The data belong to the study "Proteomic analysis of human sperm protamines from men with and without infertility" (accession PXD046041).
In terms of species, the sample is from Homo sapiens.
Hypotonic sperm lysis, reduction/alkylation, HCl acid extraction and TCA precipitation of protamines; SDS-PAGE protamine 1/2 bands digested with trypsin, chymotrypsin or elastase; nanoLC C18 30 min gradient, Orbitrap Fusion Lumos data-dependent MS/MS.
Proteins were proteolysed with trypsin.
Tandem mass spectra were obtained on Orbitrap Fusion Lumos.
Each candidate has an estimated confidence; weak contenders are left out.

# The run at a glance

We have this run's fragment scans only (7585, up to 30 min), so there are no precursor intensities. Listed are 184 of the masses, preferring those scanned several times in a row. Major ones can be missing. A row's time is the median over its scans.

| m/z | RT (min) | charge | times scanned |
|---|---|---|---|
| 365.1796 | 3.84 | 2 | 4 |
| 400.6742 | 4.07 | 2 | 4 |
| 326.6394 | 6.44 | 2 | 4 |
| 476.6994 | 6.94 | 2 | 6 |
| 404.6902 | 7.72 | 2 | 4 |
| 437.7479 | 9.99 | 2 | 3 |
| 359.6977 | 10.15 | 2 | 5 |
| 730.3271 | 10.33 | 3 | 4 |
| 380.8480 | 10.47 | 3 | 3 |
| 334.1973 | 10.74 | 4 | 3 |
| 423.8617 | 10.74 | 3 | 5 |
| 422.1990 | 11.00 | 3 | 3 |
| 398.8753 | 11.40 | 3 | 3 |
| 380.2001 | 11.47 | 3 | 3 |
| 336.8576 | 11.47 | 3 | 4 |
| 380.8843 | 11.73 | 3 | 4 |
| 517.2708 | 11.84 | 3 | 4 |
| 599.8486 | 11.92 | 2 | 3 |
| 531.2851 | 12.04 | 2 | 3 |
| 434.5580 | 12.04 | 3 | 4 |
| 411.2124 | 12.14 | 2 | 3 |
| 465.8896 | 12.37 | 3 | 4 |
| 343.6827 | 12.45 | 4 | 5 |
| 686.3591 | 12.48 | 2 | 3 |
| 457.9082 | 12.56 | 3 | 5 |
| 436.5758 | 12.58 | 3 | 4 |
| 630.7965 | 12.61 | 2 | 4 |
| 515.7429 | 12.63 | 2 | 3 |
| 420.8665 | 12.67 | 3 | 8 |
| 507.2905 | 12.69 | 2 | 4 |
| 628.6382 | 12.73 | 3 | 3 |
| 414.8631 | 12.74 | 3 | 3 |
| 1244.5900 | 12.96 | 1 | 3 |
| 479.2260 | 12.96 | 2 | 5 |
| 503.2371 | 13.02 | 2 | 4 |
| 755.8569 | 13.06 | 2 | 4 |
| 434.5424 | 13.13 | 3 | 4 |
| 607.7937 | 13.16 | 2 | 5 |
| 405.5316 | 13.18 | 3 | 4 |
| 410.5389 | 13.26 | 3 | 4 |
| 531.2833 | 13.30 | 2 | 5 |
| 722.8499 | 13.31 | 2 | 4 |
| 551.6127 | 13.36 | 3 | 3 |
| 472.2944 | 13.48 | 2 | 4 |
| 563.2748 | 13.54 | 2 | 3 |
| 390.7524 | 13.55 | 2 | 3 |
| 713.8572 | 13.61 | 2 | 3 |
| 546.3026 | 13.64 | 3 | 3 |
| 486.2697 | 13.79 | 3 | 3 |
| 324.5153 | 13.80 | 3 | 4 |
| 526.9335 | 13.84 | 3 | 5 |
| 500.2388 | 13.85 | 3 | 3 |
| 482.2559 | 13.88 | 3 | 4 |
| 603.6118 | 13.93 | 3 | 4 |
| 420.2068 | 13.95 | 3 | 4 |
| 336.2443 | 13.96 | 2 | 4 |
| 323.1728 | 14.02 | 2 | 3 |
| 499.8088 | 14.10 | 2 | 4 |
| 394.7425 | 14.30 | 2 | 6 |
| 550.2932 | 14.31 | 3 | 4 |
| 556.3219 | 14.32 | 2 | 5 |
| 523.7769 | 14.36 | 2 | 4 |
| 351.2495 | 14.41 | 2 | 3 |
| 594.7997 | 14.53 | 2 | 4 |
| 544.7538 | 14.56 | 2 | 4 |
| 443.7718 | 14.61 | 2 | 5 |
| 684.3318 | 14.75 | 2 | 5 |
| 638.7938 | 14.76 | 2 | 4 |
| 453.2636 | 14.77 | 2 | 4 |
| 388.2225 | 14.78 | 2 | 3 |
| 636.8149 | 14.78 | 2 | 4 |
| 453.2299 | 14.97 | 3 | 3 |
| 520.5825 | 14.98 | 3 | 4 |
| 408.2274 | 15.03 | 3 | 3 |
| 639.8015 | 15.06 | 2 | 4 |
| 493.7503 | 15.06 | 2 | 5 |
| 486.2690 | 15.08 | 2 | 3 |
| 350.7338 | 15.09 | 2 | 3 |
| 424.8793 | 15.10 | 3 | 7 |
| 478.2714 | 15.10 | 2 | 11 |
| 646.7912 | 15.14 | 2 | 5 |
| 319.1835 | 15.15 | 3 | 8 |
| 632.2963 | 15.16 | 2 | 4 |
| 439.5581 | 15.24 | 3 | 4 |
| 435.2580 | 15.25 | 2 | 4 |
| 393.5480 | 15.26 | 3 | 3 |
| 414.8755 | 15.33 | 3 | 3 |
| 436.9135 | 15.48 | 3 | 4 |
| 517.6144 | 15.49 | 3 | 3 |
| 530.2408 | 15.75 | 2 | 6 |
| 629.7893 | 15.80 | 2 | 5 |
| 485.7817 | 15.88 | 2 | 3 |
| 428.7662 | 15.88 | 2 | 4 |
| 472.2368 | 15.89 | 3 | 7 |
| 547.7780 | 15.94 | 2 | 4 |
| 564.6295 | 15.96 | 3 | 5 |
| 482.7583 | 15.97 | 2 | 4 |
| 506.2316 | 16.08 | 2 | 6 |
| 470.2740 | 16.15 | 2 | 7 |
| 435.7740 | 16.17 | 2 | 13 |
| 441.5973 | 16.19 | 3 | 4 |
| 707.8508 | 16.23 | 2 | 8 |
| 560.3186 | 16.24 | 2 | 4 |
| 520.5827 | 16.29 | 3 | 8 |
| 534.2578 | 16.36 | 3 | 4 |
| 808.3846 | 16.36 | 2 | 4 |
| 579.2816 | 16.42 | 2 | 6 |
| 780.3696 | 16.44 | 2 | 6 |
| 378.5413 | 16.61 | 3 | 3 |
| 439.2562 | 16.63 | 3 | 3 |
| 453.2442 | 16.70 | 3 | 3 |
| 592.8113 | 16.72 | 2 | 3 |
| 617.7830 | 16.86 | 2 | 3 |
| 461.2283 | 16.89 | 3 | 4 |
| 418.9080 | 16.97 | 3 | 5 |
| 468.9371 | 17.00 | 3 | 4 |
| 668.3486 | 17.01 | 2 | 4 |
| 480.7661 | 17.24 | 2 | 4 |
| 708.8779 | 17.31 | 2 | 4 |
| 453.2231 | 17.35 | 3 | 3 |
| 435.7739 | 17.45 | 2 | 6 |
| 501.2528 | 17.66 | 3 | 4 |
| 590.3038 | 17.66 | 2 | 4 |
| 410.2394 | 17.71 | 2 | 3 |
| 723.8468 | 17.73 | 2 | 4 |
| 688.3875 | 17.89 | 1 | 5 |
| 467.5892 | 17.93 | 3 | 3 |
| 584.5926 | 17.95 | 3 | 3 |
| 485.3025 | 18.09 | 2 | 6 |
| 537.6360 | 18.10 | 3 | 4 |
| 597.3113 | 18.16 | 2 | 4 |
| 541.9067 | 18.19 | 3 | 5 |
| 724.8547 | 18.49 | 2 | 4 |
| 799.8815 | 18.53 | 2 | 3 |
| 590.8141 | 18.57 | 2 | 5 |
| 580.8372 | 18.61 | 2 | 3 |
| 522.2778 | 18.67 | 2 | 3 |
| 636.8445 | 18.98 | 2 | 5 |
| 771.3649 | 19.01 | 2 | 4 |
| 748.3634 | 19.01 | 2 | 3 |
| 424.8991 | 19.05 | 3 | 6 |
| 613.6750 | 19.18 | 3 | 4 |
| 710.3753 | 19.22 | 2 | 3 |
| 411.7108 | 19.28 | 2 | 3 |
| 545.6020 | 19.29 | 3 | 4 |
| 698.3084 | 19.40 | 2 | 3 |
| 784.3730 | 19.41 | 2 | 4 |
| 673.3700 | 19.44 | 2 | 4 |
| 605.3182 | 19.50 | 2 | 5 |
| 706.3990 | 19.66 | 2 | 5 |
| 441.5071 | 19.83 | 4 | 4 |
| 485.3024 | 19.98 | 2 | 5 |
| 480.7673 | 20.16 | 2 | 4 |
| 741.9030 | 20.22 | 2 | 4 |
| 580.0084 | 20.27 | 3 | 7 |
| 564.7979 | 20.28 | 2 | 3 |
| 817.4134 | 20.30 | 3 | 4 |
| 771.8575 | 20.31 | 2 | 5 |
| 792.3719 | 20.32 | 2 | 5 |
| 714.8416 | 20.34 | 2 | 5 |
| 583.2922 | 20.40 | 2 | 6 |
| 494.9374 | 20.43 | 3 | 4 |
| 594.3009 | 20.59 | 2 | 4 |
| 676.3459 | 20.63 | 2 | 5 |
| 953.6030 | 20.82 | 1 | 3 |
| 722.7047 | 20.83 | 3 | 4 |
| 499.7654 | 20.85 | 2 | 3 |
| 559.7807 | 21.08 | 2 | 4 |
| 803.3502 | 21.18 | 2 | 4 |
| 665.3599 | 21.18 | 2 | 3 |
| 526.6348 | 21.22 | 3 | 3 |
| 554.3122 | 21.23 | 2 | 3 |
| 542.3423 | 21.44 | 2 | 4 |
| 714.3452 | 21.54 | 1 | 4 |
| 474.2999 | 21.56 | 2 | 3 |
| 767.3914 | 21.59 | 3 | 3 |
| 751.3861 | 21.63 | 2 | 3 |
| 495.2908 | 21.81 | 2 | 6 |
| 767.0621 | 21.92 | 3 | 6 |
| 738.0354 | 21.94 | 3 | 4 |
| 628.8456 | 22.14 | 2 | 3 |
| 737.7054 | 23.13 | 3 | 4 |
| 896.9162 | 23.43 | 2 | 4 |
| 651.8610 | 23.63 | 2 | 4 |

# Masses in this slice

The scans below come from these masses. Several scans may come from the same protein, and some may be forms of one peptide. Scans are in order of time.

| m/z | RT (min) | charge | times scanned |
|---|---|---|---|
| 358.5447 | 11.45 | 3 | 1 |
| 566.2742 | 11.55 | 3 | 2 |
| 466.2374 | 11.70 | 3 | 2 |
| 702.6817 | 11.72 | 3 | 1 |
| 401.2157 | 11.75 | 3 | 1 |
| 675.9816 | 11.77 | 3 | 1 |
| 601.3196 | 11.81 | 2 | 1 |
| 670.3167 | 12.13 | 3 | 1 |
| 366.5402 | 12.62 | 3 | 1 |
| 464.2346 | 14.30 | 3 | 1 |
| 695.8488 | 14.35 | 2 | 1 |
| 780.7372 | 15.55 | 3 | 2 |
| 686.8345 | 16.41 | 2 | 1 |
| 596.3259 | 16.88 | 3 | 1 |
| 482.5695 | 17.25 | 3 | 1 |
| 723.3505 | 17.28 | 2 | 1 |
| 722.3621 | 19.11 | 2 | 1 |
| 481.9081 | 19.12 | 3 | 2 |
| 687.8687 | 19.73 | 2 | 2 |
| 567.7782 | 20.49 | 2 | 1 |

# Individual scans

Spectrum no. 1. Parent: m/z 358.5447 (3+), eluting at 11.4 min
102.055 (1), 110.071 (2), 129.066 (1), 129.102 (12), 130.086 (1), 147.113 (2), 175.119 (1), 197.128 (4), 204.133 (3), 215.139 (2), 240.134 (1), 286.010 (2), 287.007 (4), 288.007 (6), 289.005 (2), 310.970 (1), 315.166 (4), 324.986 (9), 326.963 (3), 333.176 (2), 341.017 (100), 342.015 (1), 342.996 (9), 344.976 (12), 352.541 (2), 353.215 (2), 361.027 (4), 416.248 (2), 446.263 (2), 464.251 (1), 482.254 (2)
Sequences that fit:
- EIKEKLEGK (90%)
Protein: A-kinase anchor protein 4 (AKAP4, Q5JQC9)
Peak assignments: 147.113 -> y1, 204.133 -> y2, 333.176 -> y3, 446.263 -> y4, 416.248 -> y7^2+, 129.102 -> y1-H2O, 130.086 -> y1-NH3, 315.166 -> y3-H2O, 353.215 -> b3-H2O, 482.254 -> b4-H2O, 102.055 -> a1, 215.139 -> a2, 352.541 -> p-H2O^3+

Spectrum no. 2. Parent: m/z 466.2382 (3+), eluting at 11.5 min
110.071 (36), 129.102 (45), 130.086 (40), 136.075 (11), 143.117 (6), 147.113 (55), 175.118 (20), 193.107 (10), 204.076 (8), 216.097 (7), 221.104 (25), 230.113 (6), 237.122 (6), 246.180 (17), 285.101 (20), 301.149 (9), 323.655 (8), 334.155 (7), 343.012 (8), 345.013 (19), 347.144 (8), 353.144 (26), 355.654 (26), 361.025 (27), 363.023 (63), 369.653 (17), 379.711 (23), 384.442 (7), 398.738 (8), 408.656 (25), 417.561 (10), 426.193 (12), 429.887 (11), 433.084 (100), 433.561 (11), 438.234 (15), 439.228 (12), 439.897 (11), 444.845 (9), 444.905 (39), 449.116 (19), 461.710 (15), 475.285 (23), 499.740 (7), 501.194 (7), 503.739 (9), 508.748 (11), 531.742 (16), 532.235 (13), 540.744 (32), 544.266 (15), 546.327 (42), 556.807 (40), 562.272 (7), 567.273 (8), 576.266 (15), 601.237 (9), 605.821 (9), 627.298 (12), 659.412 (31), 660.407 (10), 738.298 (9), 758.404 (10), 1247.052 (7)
Sequences that fit:
- M[+15.9949]HSQTHLATGAVK (99%)
Protein: IQ domain-containing protein N (IQCN, Q9H0B3)
Peak assignments: 147.113 -> y1, 246.180 -> y2, 475.285 -> y5, 546.327 -> y6, 659.412 -> y7, 398.738 -> y8^2+, 556.807 -> y11^2+, 285.101 -> b2, 601.237 -> b5, 738.298 -> b6, 369.653 -> b6^2+, 426.193 -> b7^2+, 461.710 -> b8^2+, 540.744 -> b10^2+, 576.266 -> b11^2+, 129.102 -> y1-H2O, 130.086 -> y1-NH3, 221.104 -> b2-CH4SO, 531.742 -> b10-H2O^2+, 532.235 -> b10-NH3^2+, 444.905 -> p-CH4SO^3+, 230.113 -> int(ATG), 301.149 -> int(ATGA), 110.071 -> H immonium

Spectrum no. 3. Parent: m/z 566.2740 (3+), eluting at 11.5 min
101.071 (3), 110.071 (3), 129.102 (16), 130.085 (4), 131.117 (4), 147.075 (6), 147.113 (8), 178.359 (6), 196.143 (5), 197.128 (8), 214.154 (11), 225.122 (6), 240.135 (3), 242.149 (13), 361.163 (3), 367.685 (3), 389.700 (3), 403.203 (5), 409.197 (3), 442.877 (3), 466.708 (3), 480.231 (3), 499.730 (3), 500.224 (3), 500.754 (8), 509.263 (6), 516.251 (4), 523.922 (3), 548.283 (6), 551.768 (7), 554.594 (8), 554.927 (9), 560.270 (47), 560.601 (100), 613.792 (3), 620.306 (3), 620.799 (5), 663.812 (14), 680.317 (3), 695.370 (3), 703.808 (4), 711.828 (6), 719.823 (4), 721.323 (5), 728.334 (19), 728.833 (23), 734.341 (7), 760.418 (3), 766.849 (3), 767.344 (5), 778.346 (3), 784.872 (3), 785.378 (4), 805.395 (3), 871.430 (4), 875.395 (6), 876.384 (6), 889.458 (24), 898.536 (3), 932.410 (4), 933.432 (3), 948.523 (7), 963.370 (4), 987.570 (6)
Sequences that fit:
- QLESHRAPGPSTC[+58.0055]QK (99%)
Protein: A-kinase anchor protein 4 (AKAP4, Q5JQC9)
Peak assignments: 147.113 -> y1, 721.323 -> y6, 361.163 -> y6^2+, 778.346 -> y7, 875.395 -> y8, 551.768 -> y10^2+, 620.306 -> y11^2+, 663.812 -> y12^2+, 442.877 -> y12^3+, 728.334 -> y13^2+, 784.872 -> y14^2+, 242.149 -> b2, 711.828 -> b13^2+, 129.102 -> y1-H2O, 130.085 -> y1-NH3, 719.823 -> y13-NH3^2+, 225.122 -> b2-NH3, 367.685 -> b6-NH3^2+, 805.395 -> b7-NH3, 403.203 -> b7-NH3^2+, 480.231 -> b9-NH3^2+, 766.849 -> b14-H2O^2+, 767.344 -> b14-NH3^2+, 101.071 -> a1, 214.154 -> a2, 560.270 -> p-H2O^3+, 560.601 -> p-NH3^3+, 110.071 -> H immonium, 728.833 -> y13^2+ iso1, 785.378 -> y14^2+ iso1

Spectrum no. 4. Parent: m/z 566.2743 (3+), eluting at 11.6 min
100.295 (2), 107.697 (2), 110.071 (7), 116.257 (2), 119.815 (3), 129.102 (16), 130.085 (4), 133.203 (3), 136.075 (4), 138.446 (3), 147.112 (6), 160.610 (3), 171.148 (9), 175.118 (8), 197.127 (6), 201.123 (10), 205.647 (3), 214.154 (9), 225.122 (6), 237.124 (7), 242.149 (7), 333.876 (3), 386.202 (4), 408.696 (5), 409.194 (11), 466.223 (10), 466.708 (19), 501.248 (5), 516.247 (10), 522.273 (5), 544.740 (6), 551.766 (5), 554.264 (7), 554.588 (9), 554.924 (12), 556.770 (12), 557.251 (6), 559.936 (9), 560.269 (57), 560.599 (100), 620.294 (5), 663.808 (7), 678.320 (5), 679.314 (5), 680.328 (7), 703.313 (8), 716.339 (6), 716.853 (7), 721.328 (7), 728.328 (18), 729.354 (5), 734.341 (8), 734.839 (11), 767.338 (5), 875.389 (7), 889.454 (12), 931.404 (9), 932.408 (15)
The same precursor as scan 3 and at about the same time. The peaks in common include scan 3's b2, y1, y8, y10^2+, y11^2+, y12^2+ and y13^2+.
Sequences that fit:
- QLESHRAPGPSTC[+58.0055]QK (99%)
Protein: A-kinase anchor protein 4 (AKAP4, Q5JQC9)
Peak assignments: 147.112 -> y1, 875.389 -> y8, 551.766 -> y10^2+, 620.294 -> y11^2+, 663.808 -> y12^2+, 728.328 -> y13^2+, 242.149 -> b2, 129.102 -> y1-H2O, 130.085 -> y1-NH3, 703.313 -> y6-H2O, 225.122 -> b2-NH3, 767.338 -> b14-NH3^2+, 214.154 -> a2, 560.269 -> p-H2O^3+, 560.599 -> p-NH3^3+, 110.071 -> H immonium

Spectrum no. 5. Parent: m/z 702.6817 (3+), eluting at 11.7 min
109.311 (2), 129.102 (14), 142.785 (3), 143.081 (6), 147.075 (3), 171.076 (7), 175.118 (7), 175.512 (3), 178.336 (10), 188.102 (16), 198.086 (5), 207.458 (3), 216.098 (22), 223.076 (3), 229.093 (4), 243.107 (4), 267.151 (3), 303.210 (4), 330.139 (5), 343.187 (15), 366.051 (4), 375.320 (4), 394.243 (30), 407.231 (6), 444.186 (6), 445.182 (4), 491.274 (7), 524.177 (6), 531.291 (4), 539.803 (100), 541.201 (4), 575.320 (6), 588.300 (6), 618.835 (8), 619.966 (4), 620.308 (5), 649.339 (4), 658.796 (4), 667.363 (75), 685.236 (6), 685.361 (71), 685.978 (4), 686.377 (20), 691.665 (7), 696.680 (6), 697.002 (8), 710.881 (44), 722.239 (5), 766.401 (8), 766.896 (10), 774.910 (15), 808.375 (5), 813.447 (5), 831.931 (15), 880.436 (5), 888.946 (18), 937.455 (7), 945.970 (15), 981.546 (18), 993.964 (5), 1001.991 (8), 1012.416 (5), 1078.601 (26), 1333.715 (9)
Sequences that fit:
- NTNNNQSPSAPPAKPPSTQR (99%)
Protein: A-kinase anchor protein 4 (AKAP4, Q5JQC9)
Peak assignments: 175.118 -> y1, 588.300 -> y5, 685.361 -> y6, 343.187 -> y6^2+, 813.447 -> y7, 407.231 -> y7^2+, 981.546 -> y9, 491.274 -> y9^2+, 1078.601 -> y10, 539.803 -> y10^2+, 575.320 -> y11^2+, 618.835 -> y12^2+, 1333.715 -> y13, 667.363 -> y13^2+, 710.881 -> y14^2+, 774.910 -> y15^2+, 831.931 -> y16^2+, 888.946 -> y17^2+, 945.970 -> y18^2+, 216.098 -> b2, 330.139 -> b3, 444.186 -> b4, 531.291 -> y10-NH3^2+, 766.401 -> y15-NH3^2+, 880.436 -> y17-NH3^2+, 937.455 -> y18-NH3^2+, 198.086 -> b2-H2O, 541.201 -> b5-NH3, 188.102 -> a2, 696.680 -> p-H2O^3+, 697.002 -> p-NH3^3+, 229.093 -> int(NN), 243.107 -> int(NQ), 394.243 -> int(PPAK)

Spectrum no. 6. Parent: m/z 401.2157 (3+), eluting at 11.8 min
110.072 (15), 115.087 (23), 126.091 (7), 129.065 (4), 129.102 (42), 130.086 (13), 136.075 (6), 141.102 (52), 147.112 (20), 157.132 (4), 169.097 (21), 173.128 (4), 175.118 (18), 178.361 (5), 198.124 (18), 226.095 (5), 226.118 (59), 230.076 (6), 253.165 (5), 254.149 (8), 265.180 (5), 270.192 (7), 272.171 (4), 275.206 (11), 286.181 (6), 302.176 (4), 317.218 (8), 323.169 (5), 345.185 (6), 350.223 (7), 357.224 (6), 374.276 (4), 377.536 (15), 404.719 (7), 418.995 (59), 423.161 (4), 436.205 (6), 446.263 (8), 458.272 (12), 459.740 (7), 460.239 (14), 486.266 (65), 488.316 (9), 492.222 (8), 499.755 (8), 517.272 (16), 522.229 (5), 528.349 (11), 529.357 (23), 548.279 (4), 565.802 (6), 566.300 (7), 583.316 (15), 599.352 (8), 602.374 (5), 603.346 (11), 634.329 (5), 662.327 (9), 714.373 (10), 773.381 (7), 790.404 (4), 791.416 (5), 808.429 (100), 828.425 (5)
Sequences that fit:
- APPQPQHEGLK (99%)
Protein: IQ domain-containing protein N (IQCN, Q9H0B3)
Peak assignments: 147.112 -> y1, 317.218 -> y3, 446.263 -> y4, 583.316 -> y5, 808.429 -> y7, 404.719 -> y7^2+, 517.272 -> y9^2+, 345.185 -> y9^3+, 565.802 -> y10^2+, 377.536 -> y10^3+, 169.097 -> b2, 129.102 -> y1-H2O, 130.086 -> y1-NH3, 566.300 -> y5-NH3, 791.416 -> y7-NH3, 459.740 -> y8-H2O^2+, 460.239 -> y8-NH3^2+, 141.102 -> a2, 323.169 -> int(PPQ), 492.222 -> int(PQHE), 548.279 -> int(PPQPQ), 662.327 -> int(PQHEGL), 110.072 -> H immonium
Another precursor seems to contribute: LRSEIDNVKK/3 at m/z 401.23, with 270.192 -> b2, 275.206 -> y2, 357.224 -> b3, 374.276 -> y3, 486.266 -> b4, 488.316 -> y4, 599.352 -> b5, 603.346 -> y5, 714.373 -> b6, 828.425 -> b7

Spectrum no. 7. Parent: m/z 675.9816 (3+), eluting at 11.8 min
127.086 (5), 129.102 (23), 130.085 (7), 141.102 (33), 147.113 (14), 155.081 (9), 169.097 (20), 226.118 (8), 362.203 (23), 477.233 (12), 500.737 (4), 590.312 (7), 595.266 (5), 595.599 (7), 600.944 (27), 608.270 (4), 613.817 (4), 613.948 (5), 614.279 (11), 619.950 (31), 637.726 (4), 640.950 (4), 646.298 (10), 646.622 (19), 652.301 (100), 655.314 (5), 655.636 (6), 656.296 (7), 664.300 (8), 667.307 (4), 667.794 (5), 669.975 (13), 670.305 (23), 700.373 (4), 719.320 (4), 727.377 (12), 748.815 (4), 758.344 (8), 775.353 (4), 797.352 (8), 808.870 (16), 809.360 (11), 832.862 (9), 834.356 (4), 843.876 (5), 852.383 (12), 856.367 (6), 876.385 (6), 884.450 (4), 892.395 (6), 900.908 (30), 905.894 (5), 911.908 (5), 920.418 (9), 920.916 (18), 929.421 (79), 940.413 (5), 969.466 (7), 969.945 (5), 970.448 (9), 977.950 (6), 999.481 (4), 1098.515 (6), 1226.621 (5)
Sequences that fit:
- APGPSTC[+58.0055]QKENQHLDSQK (99%)
Protein: A-kinase anchor protein 4 (AKAP4, Q5JQC9)
Peak assignments: 147.113 -> y1, 362.203 -> y3, 477.233 -> y4, 590.312 -> y5, 727.377 -> y6, 969.466 -> y8, 1098.515 -> y9, 1226.621 -> y10, 613.817 -> y10^2+, 758.344 -> y12^2+, 808.870 -> y13^2+, 852.383 -> y14^2+, 900.908 -> y15^2+, 600.944 -> y15^3+, 929.421 -> y16^2+, 619.950 -> y16^3+, 977.950 -> y17^2+, 652.301 -> y17^3+, 169.097 -> b2, 226.118 -> b3, 775.353 -> b14^2+, 832.862 -> b15^2+, 876.385 -> b16^2+, 940.413 -> b17^2+, 129.102 -> y1-H2O, 130.085 -> y1-NH3, 843.876 -> y14-NH3^2+, 892.395 -> y15-NH3^2+, 920.418 -> y16-H2O^2+, 920.916 -> y16-NH3^2+, 141.102 -> a2, 669.975 -> p-H2O^3+, 670.305 -> p-NH3^3+, 127.086 -> int(PG-CO), 155.081 -> int(PG)

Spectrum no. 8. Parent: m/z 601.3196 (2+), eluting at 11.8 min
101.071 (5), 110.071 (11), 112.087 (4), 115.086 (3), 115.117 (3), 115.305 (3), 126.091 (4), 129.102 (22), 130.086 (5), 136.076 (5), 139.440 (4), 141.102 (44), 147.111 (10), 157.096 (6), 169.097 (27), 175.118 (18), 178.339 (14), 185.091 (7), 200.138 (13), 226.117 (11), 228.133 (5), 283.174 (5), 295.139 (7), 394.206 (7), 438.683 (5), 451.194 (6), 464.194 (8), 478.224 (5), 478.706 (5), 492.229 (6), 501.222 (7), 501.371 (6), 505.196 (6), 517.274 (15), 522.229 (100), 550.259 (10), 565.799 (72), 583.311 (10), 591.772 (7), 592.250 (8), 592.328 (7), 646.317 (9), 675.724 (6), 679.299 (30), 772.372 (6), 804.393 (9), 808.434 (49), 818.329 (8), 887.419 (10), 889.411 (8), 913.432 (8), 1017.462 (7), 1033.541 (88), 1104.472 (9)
The same neutral mass as scan 6, in a different charge state and at about the same time. Recurring here: scan 6's b2, y1, y5, y7, y9^2+ and y10^2+.
Sequences that fit:
- APPQPQHEGLK (95%)
Protein: IQ domain-containing protein N (IQCN, Q9H0B3)
Peak assignments: 147.111 -> y1, 583.311 -> y5, 808.434 -> y7, 1033.541 -> y9, 517.274 -> y9^2+, 565.799 -> y10^2+, 169.097 -> b2, 394.206 -> b4, 129.102 -> y1-H2O, 130.086 -> y1-NH3, 141.102 -> a2, 226.117 -> int(PQ), 101.071 -> Q immonium, 110.071 -> H immonium

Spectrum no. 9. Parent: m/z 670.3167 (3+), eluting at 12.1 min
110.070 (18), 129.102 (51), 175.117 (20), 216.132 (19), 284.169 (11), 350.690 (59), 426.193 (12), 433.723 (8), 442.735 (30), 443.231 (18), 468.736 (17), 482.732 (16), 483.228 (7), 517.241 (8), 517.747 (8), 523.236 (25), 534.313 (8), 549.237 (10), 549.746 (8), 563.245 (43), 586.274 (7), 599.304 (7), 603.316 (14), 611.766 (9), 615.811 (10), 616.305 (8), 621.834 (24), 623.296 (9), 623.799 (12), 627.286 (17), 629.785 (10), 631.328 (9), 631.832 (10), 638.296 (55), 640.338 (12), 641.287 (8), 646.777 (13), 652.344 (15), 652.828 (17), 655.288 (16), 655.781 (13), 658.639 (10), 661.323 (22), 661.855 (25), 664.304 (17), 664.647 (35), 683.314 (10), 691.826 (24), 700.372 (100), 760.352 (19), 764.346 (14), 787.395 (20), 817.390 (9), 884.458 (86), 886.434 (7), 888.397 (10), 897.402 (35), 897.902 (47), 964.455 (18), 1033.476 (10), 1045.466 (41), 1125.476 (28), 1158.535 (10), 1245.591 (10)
Sequences that fit:
- SKC[+58.0055]LHHSIC[+58.0055]PSPGNKER (99%)
Protein: A-kinase anchor protein 4 (AKAP4, Q5JQC9)
Peak assignments: 175.117 -> y1, 603.316 -> y5, 700.372 -> y6, 350.690 -> y6^2+, 787.395 -> y7, 884.458 -> y8, 442.735 -> y8^2+, 1045.466 -> y9, 523.236 -> y9^2+, 1158.535 -> y10, 1245.591 -> y11, 623.296 -> y11^2+, 691.826 -> y12^2+, 760.352 -> y13^2+, 897.402 -> y15^2+, 216.132 -> b2, 627.286 -> b5, 764.346 -> b6, 426.193 -> b7^2+, 964.455 -> b8, 482.732 -> b8^2+, 1125.476 -> b9, 563.245 -> b9^2+, 611.766 -> b10^2+, 655.288 -> b11^2+, 433.723 -> y8-H2O^2+, 683.314 -> y12-NH3^2+, 888.397 -> y15-H2O^2+, 646.777 -> b11-NH3^2+, 664.304 -> p-H2O^3+, 664.647 -> p-NH3^3+, 110.070 -> H immonium, 623.799 -> y11^2+ iso1, 897.902 -> y15^2+ iso1

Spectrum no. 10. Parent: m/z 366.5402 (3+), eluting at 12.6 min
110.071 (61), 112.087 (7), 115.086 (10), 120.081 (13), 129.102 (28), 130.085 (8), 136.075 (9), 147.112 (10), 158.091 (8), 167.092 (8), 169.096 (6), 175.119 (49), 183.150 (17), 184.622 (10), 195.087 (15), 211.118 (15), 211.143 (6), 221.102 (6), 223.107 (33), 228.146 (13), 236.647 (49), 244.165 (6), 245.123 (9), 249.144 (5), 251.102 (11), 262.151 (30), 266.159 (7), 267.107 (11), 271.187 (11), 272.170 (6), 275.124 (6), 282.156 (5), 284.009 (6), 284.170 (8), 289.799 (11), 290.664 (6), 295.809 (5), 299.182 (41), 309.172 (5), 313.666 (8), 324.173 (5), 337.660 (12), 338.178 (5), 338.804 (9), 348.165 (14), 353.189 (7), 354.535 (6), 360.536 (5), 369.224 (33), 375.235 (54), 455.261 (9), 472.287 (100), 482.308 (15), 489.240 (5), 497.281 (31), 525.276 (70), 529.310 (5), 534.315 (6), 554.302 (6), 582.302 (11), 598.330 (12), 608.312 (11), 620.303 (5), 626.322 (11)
Sequences that fit:
- ARAPETPLSR (99%)
Protein: IQ domain-containing protein N (IQCN, Q9H0B3)
Peak assignments: 175.119 -> y1, 262.151 -> y2, 375.235 -> y3, 472.287 -> y4, 236.647 -> y4^2+, 228.146 -> b2, 299.182 -> b3, 525.276 -> b5, 626.322 -> b6, 313.666 -> b6^2+, 158.091 -> y1-NH3, 245.123 -> y2-NH3, 455.261 -> y4-NH3, 211.118 -> b2-NH3, 282.156 -> b3-NH3, 608.312 -> b6-H2O, 353.189 -> b7-H2O^2+, 271.187 -> a3, 497.281 -> a5, 598.330 -> a6, 360.536 -> p-H2O^3+, 169.096 -> int(AP), 183.150 -> int(PL-CO), 211.143 -> int(PL), 112.087 -> R-NH3 immonium

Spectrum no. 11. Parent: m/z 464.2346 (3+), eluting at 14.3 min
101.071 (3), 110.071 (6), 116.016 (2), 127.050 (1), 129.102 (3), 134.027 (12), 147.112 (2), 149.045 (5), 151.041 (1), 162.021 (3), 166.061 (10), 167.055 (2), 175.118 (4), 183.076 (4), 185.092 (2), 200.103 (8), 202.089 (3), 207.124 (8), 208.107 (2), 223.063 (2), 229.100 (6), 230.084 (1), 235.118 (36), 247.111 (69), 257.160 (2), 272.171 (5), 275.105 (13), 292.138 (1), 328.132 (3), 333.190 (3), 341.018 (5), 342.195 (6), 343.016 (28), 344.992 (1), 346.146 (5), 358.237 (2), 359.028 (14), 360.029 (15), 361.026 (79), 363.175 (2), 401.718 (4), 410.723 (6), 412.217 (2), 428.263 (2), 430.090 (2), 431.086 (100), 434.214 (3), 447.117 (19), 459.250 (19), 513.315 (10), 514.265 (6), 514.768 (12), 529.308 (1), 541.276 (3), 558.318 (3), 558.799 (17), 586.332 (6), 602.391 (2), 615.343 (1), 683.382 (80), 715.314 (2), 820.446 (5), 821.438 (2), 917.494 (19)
Sequences that fit:
- C[+58.0055]LAQPHPGTGVPR (99%)
Protein: IQ domain-containing protein N (IQCN, Q9H0B3)
Peak assignments: 175.118 -> y1, 272.171 -> y2, 428.263 -> y4, 529.308 -> y5, 586.332 -> y6, 683.382 -> y7, 342.195 -> y7^2+, 820.446 -> y8, 410.723 -> y8^2+, 917.494 -> y9, 459.250 -> y9^2+, 558.799 -> y11^2+, 615.343 -> y12^2+, 275.105 -> b2, 346.146 -> b3, 333.190 -> y7-H2O^2+, 401.718 -> y8-H2O^2+, 514.768 -> y10-NH3^2+, 328.132 -> b3-H2O, 134.027 -> a1, 247.111 -> a2, 200.103 -> int(AQ), 207.124 -> int(PH-CO), 235.118 -> int(PH), 292.138 -> int(HPG), 363.175 -> int(QPH), 412.217 -> int(PGTGV), 434.214 -> int(AQPH), 101.071 -> Q immonium, 110.071 -> H immonium

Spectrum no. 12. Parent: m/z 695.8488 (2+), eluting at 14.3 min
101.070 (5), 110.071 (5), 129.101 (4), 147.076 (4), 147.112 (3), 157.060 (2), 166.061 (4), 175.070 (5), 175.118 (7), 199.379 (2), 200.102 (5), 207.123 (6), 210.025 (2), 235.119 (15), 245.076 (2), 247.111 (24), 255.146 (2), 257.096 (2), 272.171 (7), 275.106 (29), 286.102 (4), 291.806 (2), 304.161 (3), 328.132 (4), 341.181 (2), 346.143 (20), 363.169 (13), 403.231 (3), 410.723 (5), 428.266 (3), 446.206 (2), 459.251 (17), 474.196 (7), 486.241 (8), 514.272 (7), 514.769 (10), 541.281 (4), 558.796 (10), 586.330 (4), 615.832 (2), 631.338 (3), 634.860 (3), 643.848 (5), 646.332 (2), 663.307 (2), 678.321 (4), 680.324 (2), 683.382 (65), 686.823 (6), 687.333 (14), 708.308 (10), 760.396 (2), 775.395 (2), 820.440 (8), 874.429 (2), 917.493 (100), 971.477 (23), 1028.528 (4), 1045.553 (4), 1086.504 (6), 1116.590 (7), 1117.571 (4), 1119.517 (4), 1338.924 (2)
Same neutral mass as scan 11, at another charge and at about the same time. Recurring here: that scan's y2, y6, y7, y8, y8^2+, y9, y9^2+ and y11^2+.
Sequences that fit:
- C[+58.0055]LAQPHPGTGVPR (99%)
Protein: IQ domain-containing protein N (IQCN, Q9H0B3)
Peak assignments: 175.118 -> y1, 272.171 -> y2, 586.330 -> y6, 683.382 -> y7, 820.440 -> y8, 410.723 -> y8^2+, 917.493 -> y9, 459.251 -> y9^2+, 1045.553 -> y10, 1116.590 -> y11, 558.796 -> y11^2+, 275.106 -> b2, 346.143 -> b3, 474.196 -> b4, 708.308 -> b6, 1119.517 -> b11, 255.146 -> y2-NH3, 1028.528 -> y10-NH3, 514.272 -> y10-H2O^2+, 514.769 -> y10-NH3^2+, 257.096 -> b2-H2O, 328.132 -> b3-H2O, 247.111 -> a2, 446.206 -> a4, 687.333 -> p-NH3^2+, 200.102 -> int(AQ), 207.123 -> int(PH-CO), 235.119 -> int(PH), 101.070 -> Q immonium, 110.071 -> H immonium

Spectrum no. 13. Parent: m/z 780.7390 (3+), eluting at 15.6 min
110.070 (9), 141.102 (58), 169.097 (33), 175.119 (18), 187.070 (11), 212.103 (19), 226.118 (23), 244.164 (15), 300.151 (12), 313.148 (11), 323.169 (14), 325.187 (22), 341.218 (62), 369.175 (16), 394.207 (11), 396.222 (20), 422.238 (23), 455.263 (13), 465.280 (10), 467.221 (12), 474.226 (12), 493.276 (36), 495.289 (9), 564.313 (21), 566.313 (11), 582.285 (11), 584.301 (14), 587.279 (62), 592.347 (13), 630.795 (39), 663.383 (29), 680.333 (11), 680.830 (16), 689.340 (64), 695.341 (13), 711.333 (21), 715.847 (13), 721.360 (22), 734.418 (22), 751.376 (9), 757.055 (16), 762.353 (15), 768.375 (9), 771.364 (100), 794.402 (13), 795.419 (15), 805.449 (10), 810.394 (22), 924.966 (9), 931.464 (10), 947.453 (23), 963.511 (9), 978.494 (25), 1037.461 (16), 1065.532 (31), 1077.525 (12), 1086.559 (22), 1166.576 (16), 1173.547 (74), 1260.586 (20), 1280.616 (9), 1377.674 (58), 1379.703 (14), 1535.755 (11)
Sequences that fit:
- APPQVAVAAGTPNTSGSIHENPPK (99%)
Protein: IQ domain-containing protein N (IQCN, Q9H0B3)
Peak assignments: 244.164 -> y2, 341.218 -> y3, 455.263 -> y4, 584.301 -> y5, 721.360 -> y6, 978.494 -> y9, 1065.532 -> y10, 1166.576 -> y11, 1280.616 -> y12, 1377.674 -> y13, 689.340 -> y13^2+, 1535.755 -> y15, 768.375 -> y15^2+, 1086.559 -> y22^2+, 757.055 -> y23^3+, 169.097 -> b2, 394.207 -> b4, 493.276 -> b5, 564.313 -> b6, 663.383 -> b7, 734.418 -> b8, 805.449 -> b9, 963.511 -> b11, 680.333 -> y13-H2O^2+, 680.830 -> y13-NH3^2+, 141.102 -> a2, 465.280 -> a5, 212.103 -> int(PN), 226.118 -> int(PQ), 313.148 -> int(TPN), 323.169 -> int(PPQ), 325.187 -> int(PQV), 396.222 -> int(PQVA), 422.238 -> int(PPQV), 467.221 -> int(SIHE), 495.289 -> int(PQVAV), 592.347 -> int(PPQVAV), 110.070 -> H immonium

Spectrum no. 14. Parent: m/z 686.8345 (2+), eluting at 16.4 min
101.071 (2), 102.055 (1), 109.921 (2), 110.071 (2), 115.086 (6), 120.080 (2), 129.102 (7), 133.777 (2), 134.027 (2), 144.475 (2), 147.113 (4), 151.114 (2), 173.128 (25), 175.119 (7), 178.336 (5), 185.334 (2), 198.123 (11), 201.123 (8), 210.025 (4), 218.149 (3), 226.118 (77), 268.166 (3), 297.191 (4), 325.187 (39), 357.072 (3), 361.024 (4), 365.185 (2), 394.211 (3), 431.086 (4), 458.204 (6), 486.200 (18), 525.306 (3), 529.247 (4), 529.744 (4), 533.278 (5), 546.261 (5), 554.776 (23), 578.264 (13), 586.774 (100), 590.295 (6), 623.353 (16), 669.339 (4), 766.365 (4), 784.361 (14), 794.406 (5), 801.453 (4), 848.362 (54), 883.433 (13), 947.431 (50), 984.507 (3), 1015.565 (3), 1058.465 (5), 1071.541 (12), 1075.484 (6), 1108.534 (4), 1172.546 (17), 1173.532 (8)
Sequences that fit:
- SLPQVC[+58.0055]PGPAM[+15.9949]AK (99%)
Protein: IQ domain-containing protein N (IQCN, Q9H0B3)
Peak assignments: 147.113 -> y1, 218.149 -> y2, 365.185 -> y3, 533.278 -> y5, 590.295 -> y6, 848.362 -> y8, 947.431 -> y9, 1075.484 -> y10, 1172.546 -> y11, 586.774 -> y11^2+, 201.123 -> b2, 525.306 -> b5, 129.102 -> y1-H2O, 623.353 -> y7-CH4SO, 784.361 -> y8-CH4SO, 883.433 -> y9-CH4SO, 1058.465 -> y10-NH3, 554.776 -> y11-CH4SO^2+, 578.264 -> y11-NH3^2+, 173.128 -> a2, 198.123 -> int(PQ-CO), 226.118 -> int(PQ), 325.187 -> int(PQV), 486.200 -> int(PQVC[+58.0055]), 101.071 -> Q immonium

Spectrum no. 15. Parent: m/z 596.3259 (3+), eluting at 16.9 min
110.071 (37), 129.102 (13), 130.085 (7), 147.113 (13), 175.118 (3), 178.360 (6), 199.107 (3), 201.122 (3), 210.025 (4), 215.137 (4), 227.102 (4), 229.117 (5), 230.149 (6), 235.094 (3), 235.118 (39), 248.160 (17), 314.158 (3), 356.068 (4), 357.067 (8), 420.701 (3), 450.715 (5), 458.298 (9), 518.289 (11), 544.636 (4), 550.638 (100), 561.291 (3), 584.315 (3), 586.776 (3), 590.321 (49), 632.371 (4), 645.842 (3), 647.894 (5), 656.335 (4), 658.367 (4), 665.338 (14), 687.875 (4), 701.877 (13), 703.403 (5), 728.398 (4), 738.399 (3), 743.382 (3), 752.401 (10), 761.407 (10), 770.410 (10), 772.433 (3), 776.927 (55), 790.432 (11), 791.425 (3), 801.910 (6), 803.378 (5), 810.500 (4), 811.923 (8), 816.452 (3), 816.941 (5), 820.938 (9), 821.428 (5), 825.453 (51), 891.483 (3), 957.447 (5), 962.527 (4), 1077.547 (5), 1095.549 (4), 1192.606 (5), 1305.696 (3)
Sequences that fit:
- HPPC[+58.0055]LSQRPLAAPLTK (99%)
Protein: IQ domain-containing protein N (IQCN, Q9H0B3)
Peak assignments: 147.113 -> y1, 248.160 -> y2, 458.298 -> y4, 810.500 -> y8, 647.894 -> y12^2+, 728.398 -> y13^2+, 776.927 -> y14^2+, 518.289 -> y14^3+, 825.453 -> y15^2+, 550.638 -> y15^3+, 235.118 -> b2, 665.338 -> b12^2+, 770.410 -> b14^2+, 820.938 -> b15^2+, 129.102 -> y1-H2O, 130.085 -> y1-NH3, 230.149 -> y2-H2O, 816.452 -> y15-H2O^2+, 816.941 -> y15-NH3^2+, 314.158 -> b3-H2O, 656.335 -> b12-H2O^2+, 761.407 -> b14-H2O^2+, 811.923 -> b15-H2O^2+, 590.321 -> p-H2O^3+, 201.122 -> int(LS), 215.137 -> int(LT), 110.071 -> H immonium

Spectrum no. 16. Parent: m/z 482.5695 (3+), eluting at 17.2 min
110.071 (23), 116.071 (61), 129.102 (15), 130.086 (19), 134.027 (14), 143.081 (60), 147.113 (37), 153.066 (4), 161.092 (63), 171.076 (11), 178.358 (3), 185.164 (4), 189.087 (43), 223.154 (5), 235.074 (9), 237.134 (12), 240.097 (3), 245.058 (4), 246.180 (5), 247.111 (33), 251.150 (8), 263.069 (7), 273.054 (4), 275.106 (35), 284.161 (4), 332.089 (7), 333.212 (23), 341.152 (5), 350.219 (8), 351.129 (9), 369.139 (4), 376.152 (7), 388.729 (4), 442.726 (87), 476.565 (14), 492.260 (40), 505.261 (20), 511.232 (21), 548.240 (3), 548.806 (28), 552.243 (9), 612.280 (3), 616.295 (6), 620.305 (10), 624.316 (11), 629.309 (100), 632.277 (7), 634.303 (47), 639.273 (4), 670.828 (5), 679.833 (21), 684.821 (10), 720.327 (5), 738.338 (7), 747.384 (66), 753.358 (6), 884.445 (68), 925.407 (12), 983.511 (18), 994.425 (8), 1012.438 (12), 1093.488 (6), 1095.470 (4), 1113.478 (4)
Sequences that fit:
- STC[+58.0055]LVHIEGDSVK (99%)
Protein: IQ domain-containing protein N (IQCN, Q9H0B3)
Peak assignments: 147.113 -> y1, 246.180 -> y2, 333.212 -> y3, 505.261 -> y5, 634.303 -> y6, 747.384 -> y7, 884.445 -> y8, 442.726 -> y8^2+, 983.511 -> y9, 492.260 -> y9^2+, 548.806 -> y10^2+, 629.309 -> y11^2+, 679.833 -> y12^2+, 189.087 -> b2, 1113.478 -> b10, 129.102 -> y1-H2O, 130.086 -> y1-NH3, 616.295 -> y6-H2O, 620.305 -> y11-H2O^2+, 670.828 -> y12-H2O^2+, 171.076 -> b2-H2O, 332.089 -> b3-H2O, 341.152 -> b6-H2O^2+, 1095.470 -> b10-H2O, 548.240 -> b10-H2O^2+, 161.092 -> a2, 476.565 -> p-H2O^3+, 223.154 -> int(HI-CO), 235.074 -> int(TC[+58.0055]-CO), 237.134 -> int(VH), 245.058 -> int(TC[+58.0055]-H2O), 247.111 -> int(C[+58.0055]L-CO), 251.150 -> int(HI), 263.069 -> int(TC[+58.0055]), 275.106 -> int(C[+58.0055]L), 350.219 -> int(LVH), 376.152 -> int(TC[+58.0055]L), 511.232 -> int(C[+58.0055]LVH), 110.071 -> H immonium

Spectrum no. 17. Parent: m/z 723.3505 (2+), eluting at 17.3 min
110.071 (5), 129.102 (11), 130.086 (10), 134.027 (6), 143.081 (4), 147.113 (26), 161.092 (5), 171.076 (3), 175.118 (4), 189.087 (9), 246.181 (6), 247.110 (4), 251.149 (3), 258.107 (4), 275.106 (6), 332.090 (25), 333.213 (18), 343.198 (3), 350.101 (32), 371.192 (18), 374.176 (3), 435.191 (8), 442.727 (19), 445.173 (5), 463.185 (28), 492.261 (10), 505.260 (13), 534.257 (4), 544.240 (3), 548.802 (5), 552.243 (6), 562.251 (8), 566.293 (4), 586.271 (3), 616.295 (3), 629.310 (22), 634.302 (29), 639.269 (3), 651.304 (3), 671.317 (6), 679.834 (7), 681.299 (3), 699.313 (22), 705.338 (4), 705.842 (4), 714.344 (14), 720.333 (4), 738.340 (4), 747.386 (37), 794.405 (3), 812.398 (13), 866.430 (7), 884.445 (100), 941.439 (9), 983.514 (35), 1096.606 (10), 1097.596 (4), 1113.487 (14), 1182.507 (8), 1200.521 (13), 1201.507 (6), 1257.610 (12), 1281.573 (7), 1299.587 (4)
Same neutral mass as scan 16, at another charge and at about the same time. Shared peaks include that scan's y7, y8, y8^2+, y9, y9^2+, y10^2+, y11^2+ and y12^2+.
Sequences that fit:
- STC[+58.0055]LVHIEGDSVK (99%)
Protein: IQ domain-containing protein N (IQCN, Q9H0B3)
Peak assignments: 147.113 -> y1, 246.181 -> y2, 333.213 -> y3, 505.260 -> y5, 634.302 -> y6, 747.386 -> y7, 884.445 -> y8, 442.727 -> y8^2+, 983.514 -> y9, 492.261 -> y9^2+, 1096.606 -> y10, 548.802 -> y10^2+, 1257.610 -> y11, 629.310 -> y11^2+, 679.834 -> y12^2+, 189.087 -> b2, 350.101 -> b3, 463.185 -> b4, 562.251 -> b5, 699.313 -> b6, 812.398 -> b7, 941.439 -> b8, 1113.487 -> b10, 1200.521 -> b11, 1299.587 -> b12, 129.102 -> y1-H2O, 130.086 -> y1-NH3, 616.295 -> y6-H2O, 866.430 -> y8-H2O, 671.317 -> y12-NH3^2+, 171.076 -> b2-H2O, 332.090 -> b3-H2O, 445.173 -> b4-H2O, 544.240 -> b5-H2O, 681.299 -> b6-H2O, 1182.507 -> b11-H2O, 1281.573 -> b12-H2O, 161.092 -> a2, 435.191 -> a4, 534.257 -> a5, 714.344 -> p-H2O^2+, 247.110 -> int(C[+58.0055]L-CO), 251.149 -> int(HI), 275.106 -> int(C[+58.0055]L), 374.176 -> int(C[+58.0055]LV), 110.071 -> H immonium

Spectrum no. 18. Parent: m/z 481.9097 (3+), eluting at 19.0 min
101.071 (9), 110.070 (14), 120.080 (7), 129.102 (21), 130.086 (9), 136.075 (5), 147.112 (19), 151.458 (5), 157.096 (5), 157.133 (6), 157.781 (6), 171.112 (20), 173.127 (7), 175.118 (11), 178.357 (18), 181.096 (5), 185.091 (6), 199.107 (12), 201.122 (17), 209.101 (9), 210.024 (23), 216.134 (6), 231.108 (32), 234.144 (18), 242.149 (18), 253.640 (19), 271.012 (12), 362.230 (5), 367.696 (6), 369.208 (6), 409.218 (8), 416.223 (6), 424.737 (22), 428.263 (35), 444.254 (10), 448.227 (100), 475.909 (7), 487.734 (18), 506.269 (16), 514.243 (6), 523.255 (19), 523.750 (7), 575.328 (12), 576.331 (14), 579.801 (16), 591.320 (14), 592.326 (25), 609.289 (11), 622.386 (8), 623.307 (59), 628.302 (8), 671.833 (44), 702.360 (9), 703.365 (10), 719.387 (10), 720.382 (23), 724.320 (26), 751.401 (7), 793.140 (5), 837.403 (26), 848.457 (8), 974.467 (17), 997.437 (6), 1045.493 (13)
Sequences that fit:
- TPSLAHLDTC[+58.0055]LSK (99%)
Protein: IQ domain-containing protein N (IQCN, Q9H0B3)
Peak assignments: 147.112 -> y1, 234.144 -> y2, 609.289 -> y5, 724.320 -> y6, 837.403 -> y7, 974.467 -> y8, 487.734 -> y8^2+, 1045.493 -> y9, 523.255 -> y9^2+, 579.801 -> y10^2+, 623.307 -> y11^2+, 671.833 -> y12^2+, 448.227 -> y12^3+, 199.107 -> b2, 129.102 -> y1-H2O, 130.086 -> y1-NH3, 216.134 -> y2-H2O, 514.243 -> y9-H2O^2+, 181.096 -> b2-H2O, 409.218 -> b8-H2O^2+, 171.112 -> a2, 475.909 -> p-H2O^3+, 506.269 -> int(PSLAH), 110.070 -> H immonium

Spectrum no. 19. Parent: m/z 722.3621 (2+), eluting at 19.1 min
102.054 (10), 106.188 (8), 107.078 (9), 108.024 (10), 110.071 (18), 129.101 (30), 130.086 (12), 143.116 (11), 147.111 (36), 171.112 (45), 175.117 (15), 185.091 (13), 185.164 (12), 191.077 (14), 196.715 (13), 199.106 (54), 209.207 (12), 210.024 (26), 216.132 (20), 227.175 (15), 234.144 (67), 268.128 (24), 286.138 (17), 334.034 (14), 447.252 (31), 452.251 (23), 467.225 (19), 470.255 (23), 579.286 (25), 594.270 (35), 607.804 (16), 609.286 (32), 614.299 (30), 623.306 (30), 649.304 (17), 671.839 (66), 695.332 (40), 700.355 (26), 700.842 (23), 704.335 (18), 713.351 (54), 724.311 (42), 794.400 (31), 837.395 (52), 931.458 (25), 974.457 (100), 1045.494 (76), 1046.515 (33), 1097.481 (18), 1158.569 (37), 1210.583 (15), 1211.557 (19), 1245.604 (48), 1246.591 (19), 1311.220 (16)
The same neutral mass as scan 18, at another charge and at about the same time. Shared peaks include that scan's y2, y5, y6, y7, y8, y9, y11^2+ and y12^2+.
Sequences that fit:
- TPSLAHLDTC[+58.0055]LSK (99%)
Protein: IQ domain-containing protein N (IQCN, Q9H0B3)
Peak assignments: 147.111 -> y1, 234.144 -> y2, 609.286 -> y5, 724.311 -> y6, 837.395 -> y7, 974.457 -> y8, 1045.494 -> y9, 1158.569 -> y10, 1245.604 -> y11, 623.306 -> y11^2+, 671.839 -> y12^2+, 199.106 -> b2, 286.138 -> b3, 470.255 -> b5, 1097.481 -> b10, 649.304 -> b12^2+, 129.101 -> y1-H2O, 130.086 -> y1-NH3, 216.132 -> y2-H2O, 614.299 -> y11-H2O^2+, 268.128 -> b3-H2O, 452.251 -> b5-H2O, 171.112 -> a2, 713.351 -> p-H2O^2+, 185.091 -> int(PS), 110.071 -> H immonium

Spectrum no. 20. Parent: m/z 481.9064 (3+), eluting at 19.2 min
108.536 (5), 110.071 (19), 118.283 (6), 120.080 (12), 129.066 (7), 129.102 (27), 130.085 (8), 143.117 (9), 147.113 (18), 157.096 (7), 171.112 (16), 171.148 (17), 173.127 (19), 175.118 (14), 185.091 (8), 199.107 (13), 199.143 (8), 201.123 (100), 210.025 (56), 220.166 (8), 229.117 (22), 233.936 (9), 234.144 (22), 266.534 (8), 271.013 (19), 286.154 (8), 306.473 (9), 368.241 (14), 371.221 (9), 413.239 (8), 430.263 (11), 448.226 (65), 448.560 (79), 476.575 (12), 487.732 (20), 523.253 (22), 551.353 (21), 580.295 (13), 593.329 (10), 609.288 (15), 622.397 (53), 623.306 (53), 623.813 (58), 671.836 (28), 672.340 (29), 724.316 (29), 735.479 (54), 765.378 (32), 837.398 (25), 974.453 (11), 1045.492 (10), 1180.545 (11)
The same precursor as scan 18 and at about the same time. Recurring here: scan 18's y7, y8, y8^2+, y9, y9^2+, y11^2+, y12^2+ and y12^3+.
Sequences that fit:
- TPSLAHLDTC[+58.0055]LSK (90%)
Protein: IQ domain-containing protein N (IQCN, Q9H0B3)
Peak assignments: 147.113 -> y1, 234.144 -> y2, 609.288 -> y5, 724.316 -> y6, 837.398 -> y7, 974.453 -> y8, 487.732 -> y8^2+, 1045.492 -> y9, 523.253 -> y9^2+, 623.306 -> y11^2+, 671.836 -> y12^2+, 448.226 -> y12^3+, 199.107 -> b2, 129.102 -> y1-H2O, 130.085 -> y1-NH3, 171.112 -> a2, 110.071 -> H immonium, 448.560 -> y12^3+ iso1, 623.813 -> y11^2+ iso1, 672.340 -> y12^2+ iso1

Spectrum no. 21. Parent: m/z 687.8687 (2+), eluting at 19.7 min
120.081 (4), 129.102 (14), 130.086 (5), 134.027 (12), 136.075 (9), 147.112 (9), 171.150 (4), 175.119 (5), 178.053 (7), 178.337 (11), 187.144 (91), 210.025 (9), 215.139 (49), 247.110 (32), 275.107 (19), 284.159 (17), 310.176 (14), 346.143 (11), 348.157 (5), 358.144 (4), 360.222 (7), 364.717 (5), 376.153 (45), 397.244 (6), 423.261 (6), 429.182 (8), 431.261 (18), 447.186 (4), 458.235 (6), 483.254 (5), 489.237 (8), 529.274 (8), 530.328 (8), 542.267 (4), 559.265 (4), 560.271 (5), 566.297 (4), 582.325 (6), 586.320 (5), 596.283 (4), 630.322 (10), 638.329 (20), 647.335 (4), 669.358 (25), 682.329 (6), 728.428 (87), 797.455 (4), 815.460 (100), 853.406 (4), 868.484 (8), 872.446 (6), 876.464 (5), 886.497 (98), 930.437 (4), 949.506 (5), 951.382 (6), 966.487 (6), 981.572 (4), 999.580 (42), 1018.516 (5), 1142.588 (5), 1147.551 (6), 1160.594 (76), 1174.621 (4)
Sequences that fit:
- TLC[+58.0055]LASPTVANVK (99%)
Protein: IQ domain-containing protein N (IQCN, Q9H0B3)
Peak assignments: 147.112 -> y1, 360.222 -> y3, 431.261 -> y4, 530.328 -> y5, 728.428 -> y7, 364.717 -> y7^2+, 815.460 -> y8, 886.497 -> y9, 999.580 -> y10, 1160.594 -> y11, 215.139 -> b2, 376.153 -> b3, 489.237 -> b4, 560.271 -> b5, 129.102 -> y1-H2O, 130.086 -> y1-NH3, 797.455 -> y8-H2O, 868.484 -> y9-H2O, 981.572 -> y10-H2O, 1142.588 -> y11-H2O, 358.144 -> b3-H2O, 542.267 -> b5-H2O, 187.144 -> a2, 348.157 -> a3, 247.110 -> int(LC[+58.0055]-CO), 275.107 -> int(LC[+58.0055]), 346.143 -> int(C[+58.0055]LA), 483.254 -> int(PTVAN), 582.325 -> int(PTVANV)

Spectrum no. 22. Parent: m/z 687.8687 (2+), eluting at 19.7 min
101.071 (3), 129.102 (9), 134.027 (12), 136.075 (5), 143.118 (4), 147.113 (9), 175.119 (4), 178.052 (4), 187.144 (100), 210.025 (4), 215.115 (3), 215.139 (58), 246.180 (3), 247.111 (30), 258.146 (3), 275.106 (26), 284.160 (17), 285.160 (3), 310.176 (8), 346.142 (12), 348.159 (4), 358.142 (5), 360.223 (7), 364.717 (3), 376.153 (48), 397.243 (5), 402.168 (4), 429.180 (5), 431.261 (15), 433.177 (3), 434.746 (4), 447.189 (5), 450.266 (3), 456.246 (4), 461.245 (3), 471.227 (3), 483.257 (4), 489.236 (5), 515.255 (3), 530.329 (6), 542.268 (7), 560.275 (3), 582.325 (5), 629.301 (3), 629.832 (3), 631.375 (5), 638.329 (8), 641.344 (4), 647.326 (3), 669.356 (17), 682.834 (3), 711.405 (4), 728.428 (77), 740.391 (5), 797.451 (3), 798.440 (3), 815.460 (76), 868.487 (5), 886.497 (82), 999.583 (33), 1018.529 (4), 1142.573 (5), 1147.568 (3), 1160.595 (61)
The same precursor as scan 21 and at about the same time. The peaks in common include that scan's y4, y5, y7, y7^2+, y8, y9, y10 and y11.
Sequences that fit:
- TLC[+58.0055]LASPTVANVK (99%)
Protein: IQ domain-containing protein N (IQCN, Q9H0B3)
Peak assignments: 147.113 -> y1, 246.180 -> y2, 360.223 -> y3, 431.261 -> y4, 530.329 -> y5, 631.375 -> y6, 728.428 -> y7, 364.717 -> y7^2+, 815.460 -> y8, 886.497 -> y9, 999.583 -> y10, 1160.595 -> y11, 215.139 -> b2, 376.153 -> b3, 489.236 -> b4, 560.275 -> b5, 129.102 -> y1-H2O, 711.405 -> y7-NH3, 797.451 -> y8-H2O, 798.440 -> y8-NH3, 868.487 -> y9-H2O, 434.746 -> y9-H2O^2+, 358.142 -> b3-H2O, 471.227 -> b4-H2O, 542.268 -> b5-H2O, 187.144 -> a2, 348.159 -> a3, 461.245 -> a4, 247.111 -> int(LC[+58.0055]-CO), 275.106 -> int(LC[+58.0055]), 346.142 -> int(C[+58.0055]LA), 433.177 -> int(C[+58.0055]LAS), 483.257 -> int(PTVAN), 582.325 -> int(PTVANV)

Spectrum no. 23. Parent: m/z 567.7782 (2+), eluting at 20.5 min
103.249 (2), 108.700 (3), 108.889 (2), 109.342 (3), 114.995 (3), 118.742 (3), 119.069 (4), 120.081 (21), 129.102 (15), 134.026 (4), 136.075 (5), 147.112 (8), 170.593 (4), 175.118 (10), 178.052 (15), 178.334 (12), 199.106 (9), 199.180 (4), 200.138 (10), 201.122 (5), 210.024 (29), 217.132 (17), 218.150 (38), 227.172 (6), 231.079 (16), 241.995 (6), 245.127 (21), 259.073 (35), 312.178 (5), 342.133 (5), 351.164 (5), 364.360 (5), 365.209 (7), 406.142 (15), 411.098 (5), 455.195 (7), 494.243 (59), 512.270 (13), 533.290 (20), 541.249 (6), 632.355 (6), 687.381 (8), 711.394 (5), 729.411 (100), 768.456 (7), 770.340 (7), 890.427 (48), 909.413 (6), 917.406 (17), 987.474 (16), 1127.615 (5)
Sequences that fit:
- FPC[+58.0055]PVSLDAK (99%)
Protein: IQ domain-containing protein N (IQCN, Q9H0B3)
Peak assignments: 147.112 -> y1, 218.150 -> y2, 533.290 -> y5, 632.355 -> y6, 729.411 -> y7, 365.209 -> y7^2+, 890.427 -> y8, 987.474 -> y9, 494.243 -> y9^2+, 245.127 -> b2, 406.142 -> b3, 917.406 -> b8, 129.102 -> y1-H2O, 200.138 -> y2-H2O, 201.122 -> y2-NH3, 711.394 -> y7-H2O, 217.132 -> a2, 231.079 -> int(PC[+58.0055]-CO), 259.073 -> int(PC[+58.0055]), 455.195 -> int(PC[+58.0055]PV), 512.270 -> int(PVSLD), 120.081 -> F immonium

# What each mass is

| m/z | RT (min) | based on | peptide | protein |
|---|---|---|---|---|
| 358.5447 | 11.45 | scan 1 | EIKEKLEGK | AKAP4 |
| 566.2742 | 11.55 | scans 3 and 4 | QLESHRAPGPSTC[+58.0055]QK | AKAP4 |
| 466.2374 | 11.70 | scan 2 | M[+15.9949]HSQTHLATGAVK | IQCN |
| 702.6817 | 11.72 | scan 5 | NTNNNQSPSAPPAKPPSTQR | AKAP4 |
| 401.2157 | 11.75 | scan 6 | APPQPQHEGLK | IQCN |
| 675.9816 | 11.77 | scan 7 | APGPSTC[+58.0055]QKENQHLDSQK | AKAP4 |
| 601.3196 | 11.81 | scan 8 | APPQPQHEGLK | IQCN |
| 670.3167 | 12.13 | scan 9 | SKC[+58.0055]LHHSIC[+58.0055]PSPGNKER | AKAP4 |
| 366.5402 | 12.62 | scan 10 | ARAPETPLSR | IQCN |
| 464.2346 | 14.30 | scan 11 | C[+58.0055]LAQPHPGTGVPR | IQCN |
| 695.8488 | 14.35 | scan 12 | C[+58.0055]LAQPHPGTGVPR | IQCN |
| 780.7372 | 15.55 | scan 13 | APPQVAVAAGTPNTSGSIHENPPK | IQCN |
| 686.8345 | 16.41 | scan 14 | SLPQVC[+58.0055]PGPAM[+15.9949]AK | IQCN |
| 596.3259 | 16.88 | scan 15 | HPPC[+58.0055]LSQRPLAAPLTK | IQCN |
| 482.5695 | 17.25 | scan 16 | STC[+58.0055]LVHIEGDSVK | IQCN |
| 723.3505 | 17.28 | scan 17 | STC[+58.0055]LVHIEGDSVK | IQCN |
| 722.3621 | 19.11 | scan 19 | TPSLAHLDTC[+58.0055]LSK | IQCN |
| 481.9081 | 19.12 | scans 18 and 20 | TPSLAHLDTC[+58.0055]LSK | IQCN |
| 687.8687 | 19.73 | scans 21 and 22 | TLC[+58.0055]LASPTVANVK | IQCN |
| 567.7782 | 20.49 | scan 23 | FPC[+58.0055]PVSLDAK | IQCN |

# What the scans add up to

- Scans 1, 3, 4, 5, 7 and 9: 5 peptides of A-kinase anchor protein 4 (AKAP4, Q5JQC9). These scans cover residues 184-203, 235-260 and 600-623 of its 854 residues.
- Scans 2, 6, 8, 10, 11, 12, 13, 14, 15, 16, 17, 18, 19, 20, 21, 22 and 23: 11 peptides of IQ domain-containing protein N (IQCN, Q9H0B3). These scans cover residues 50-60, 247-256, 268-280, 291-300, 440-452, 517-553, 582-594, 674-689 and 703-728 of its 1180 residues.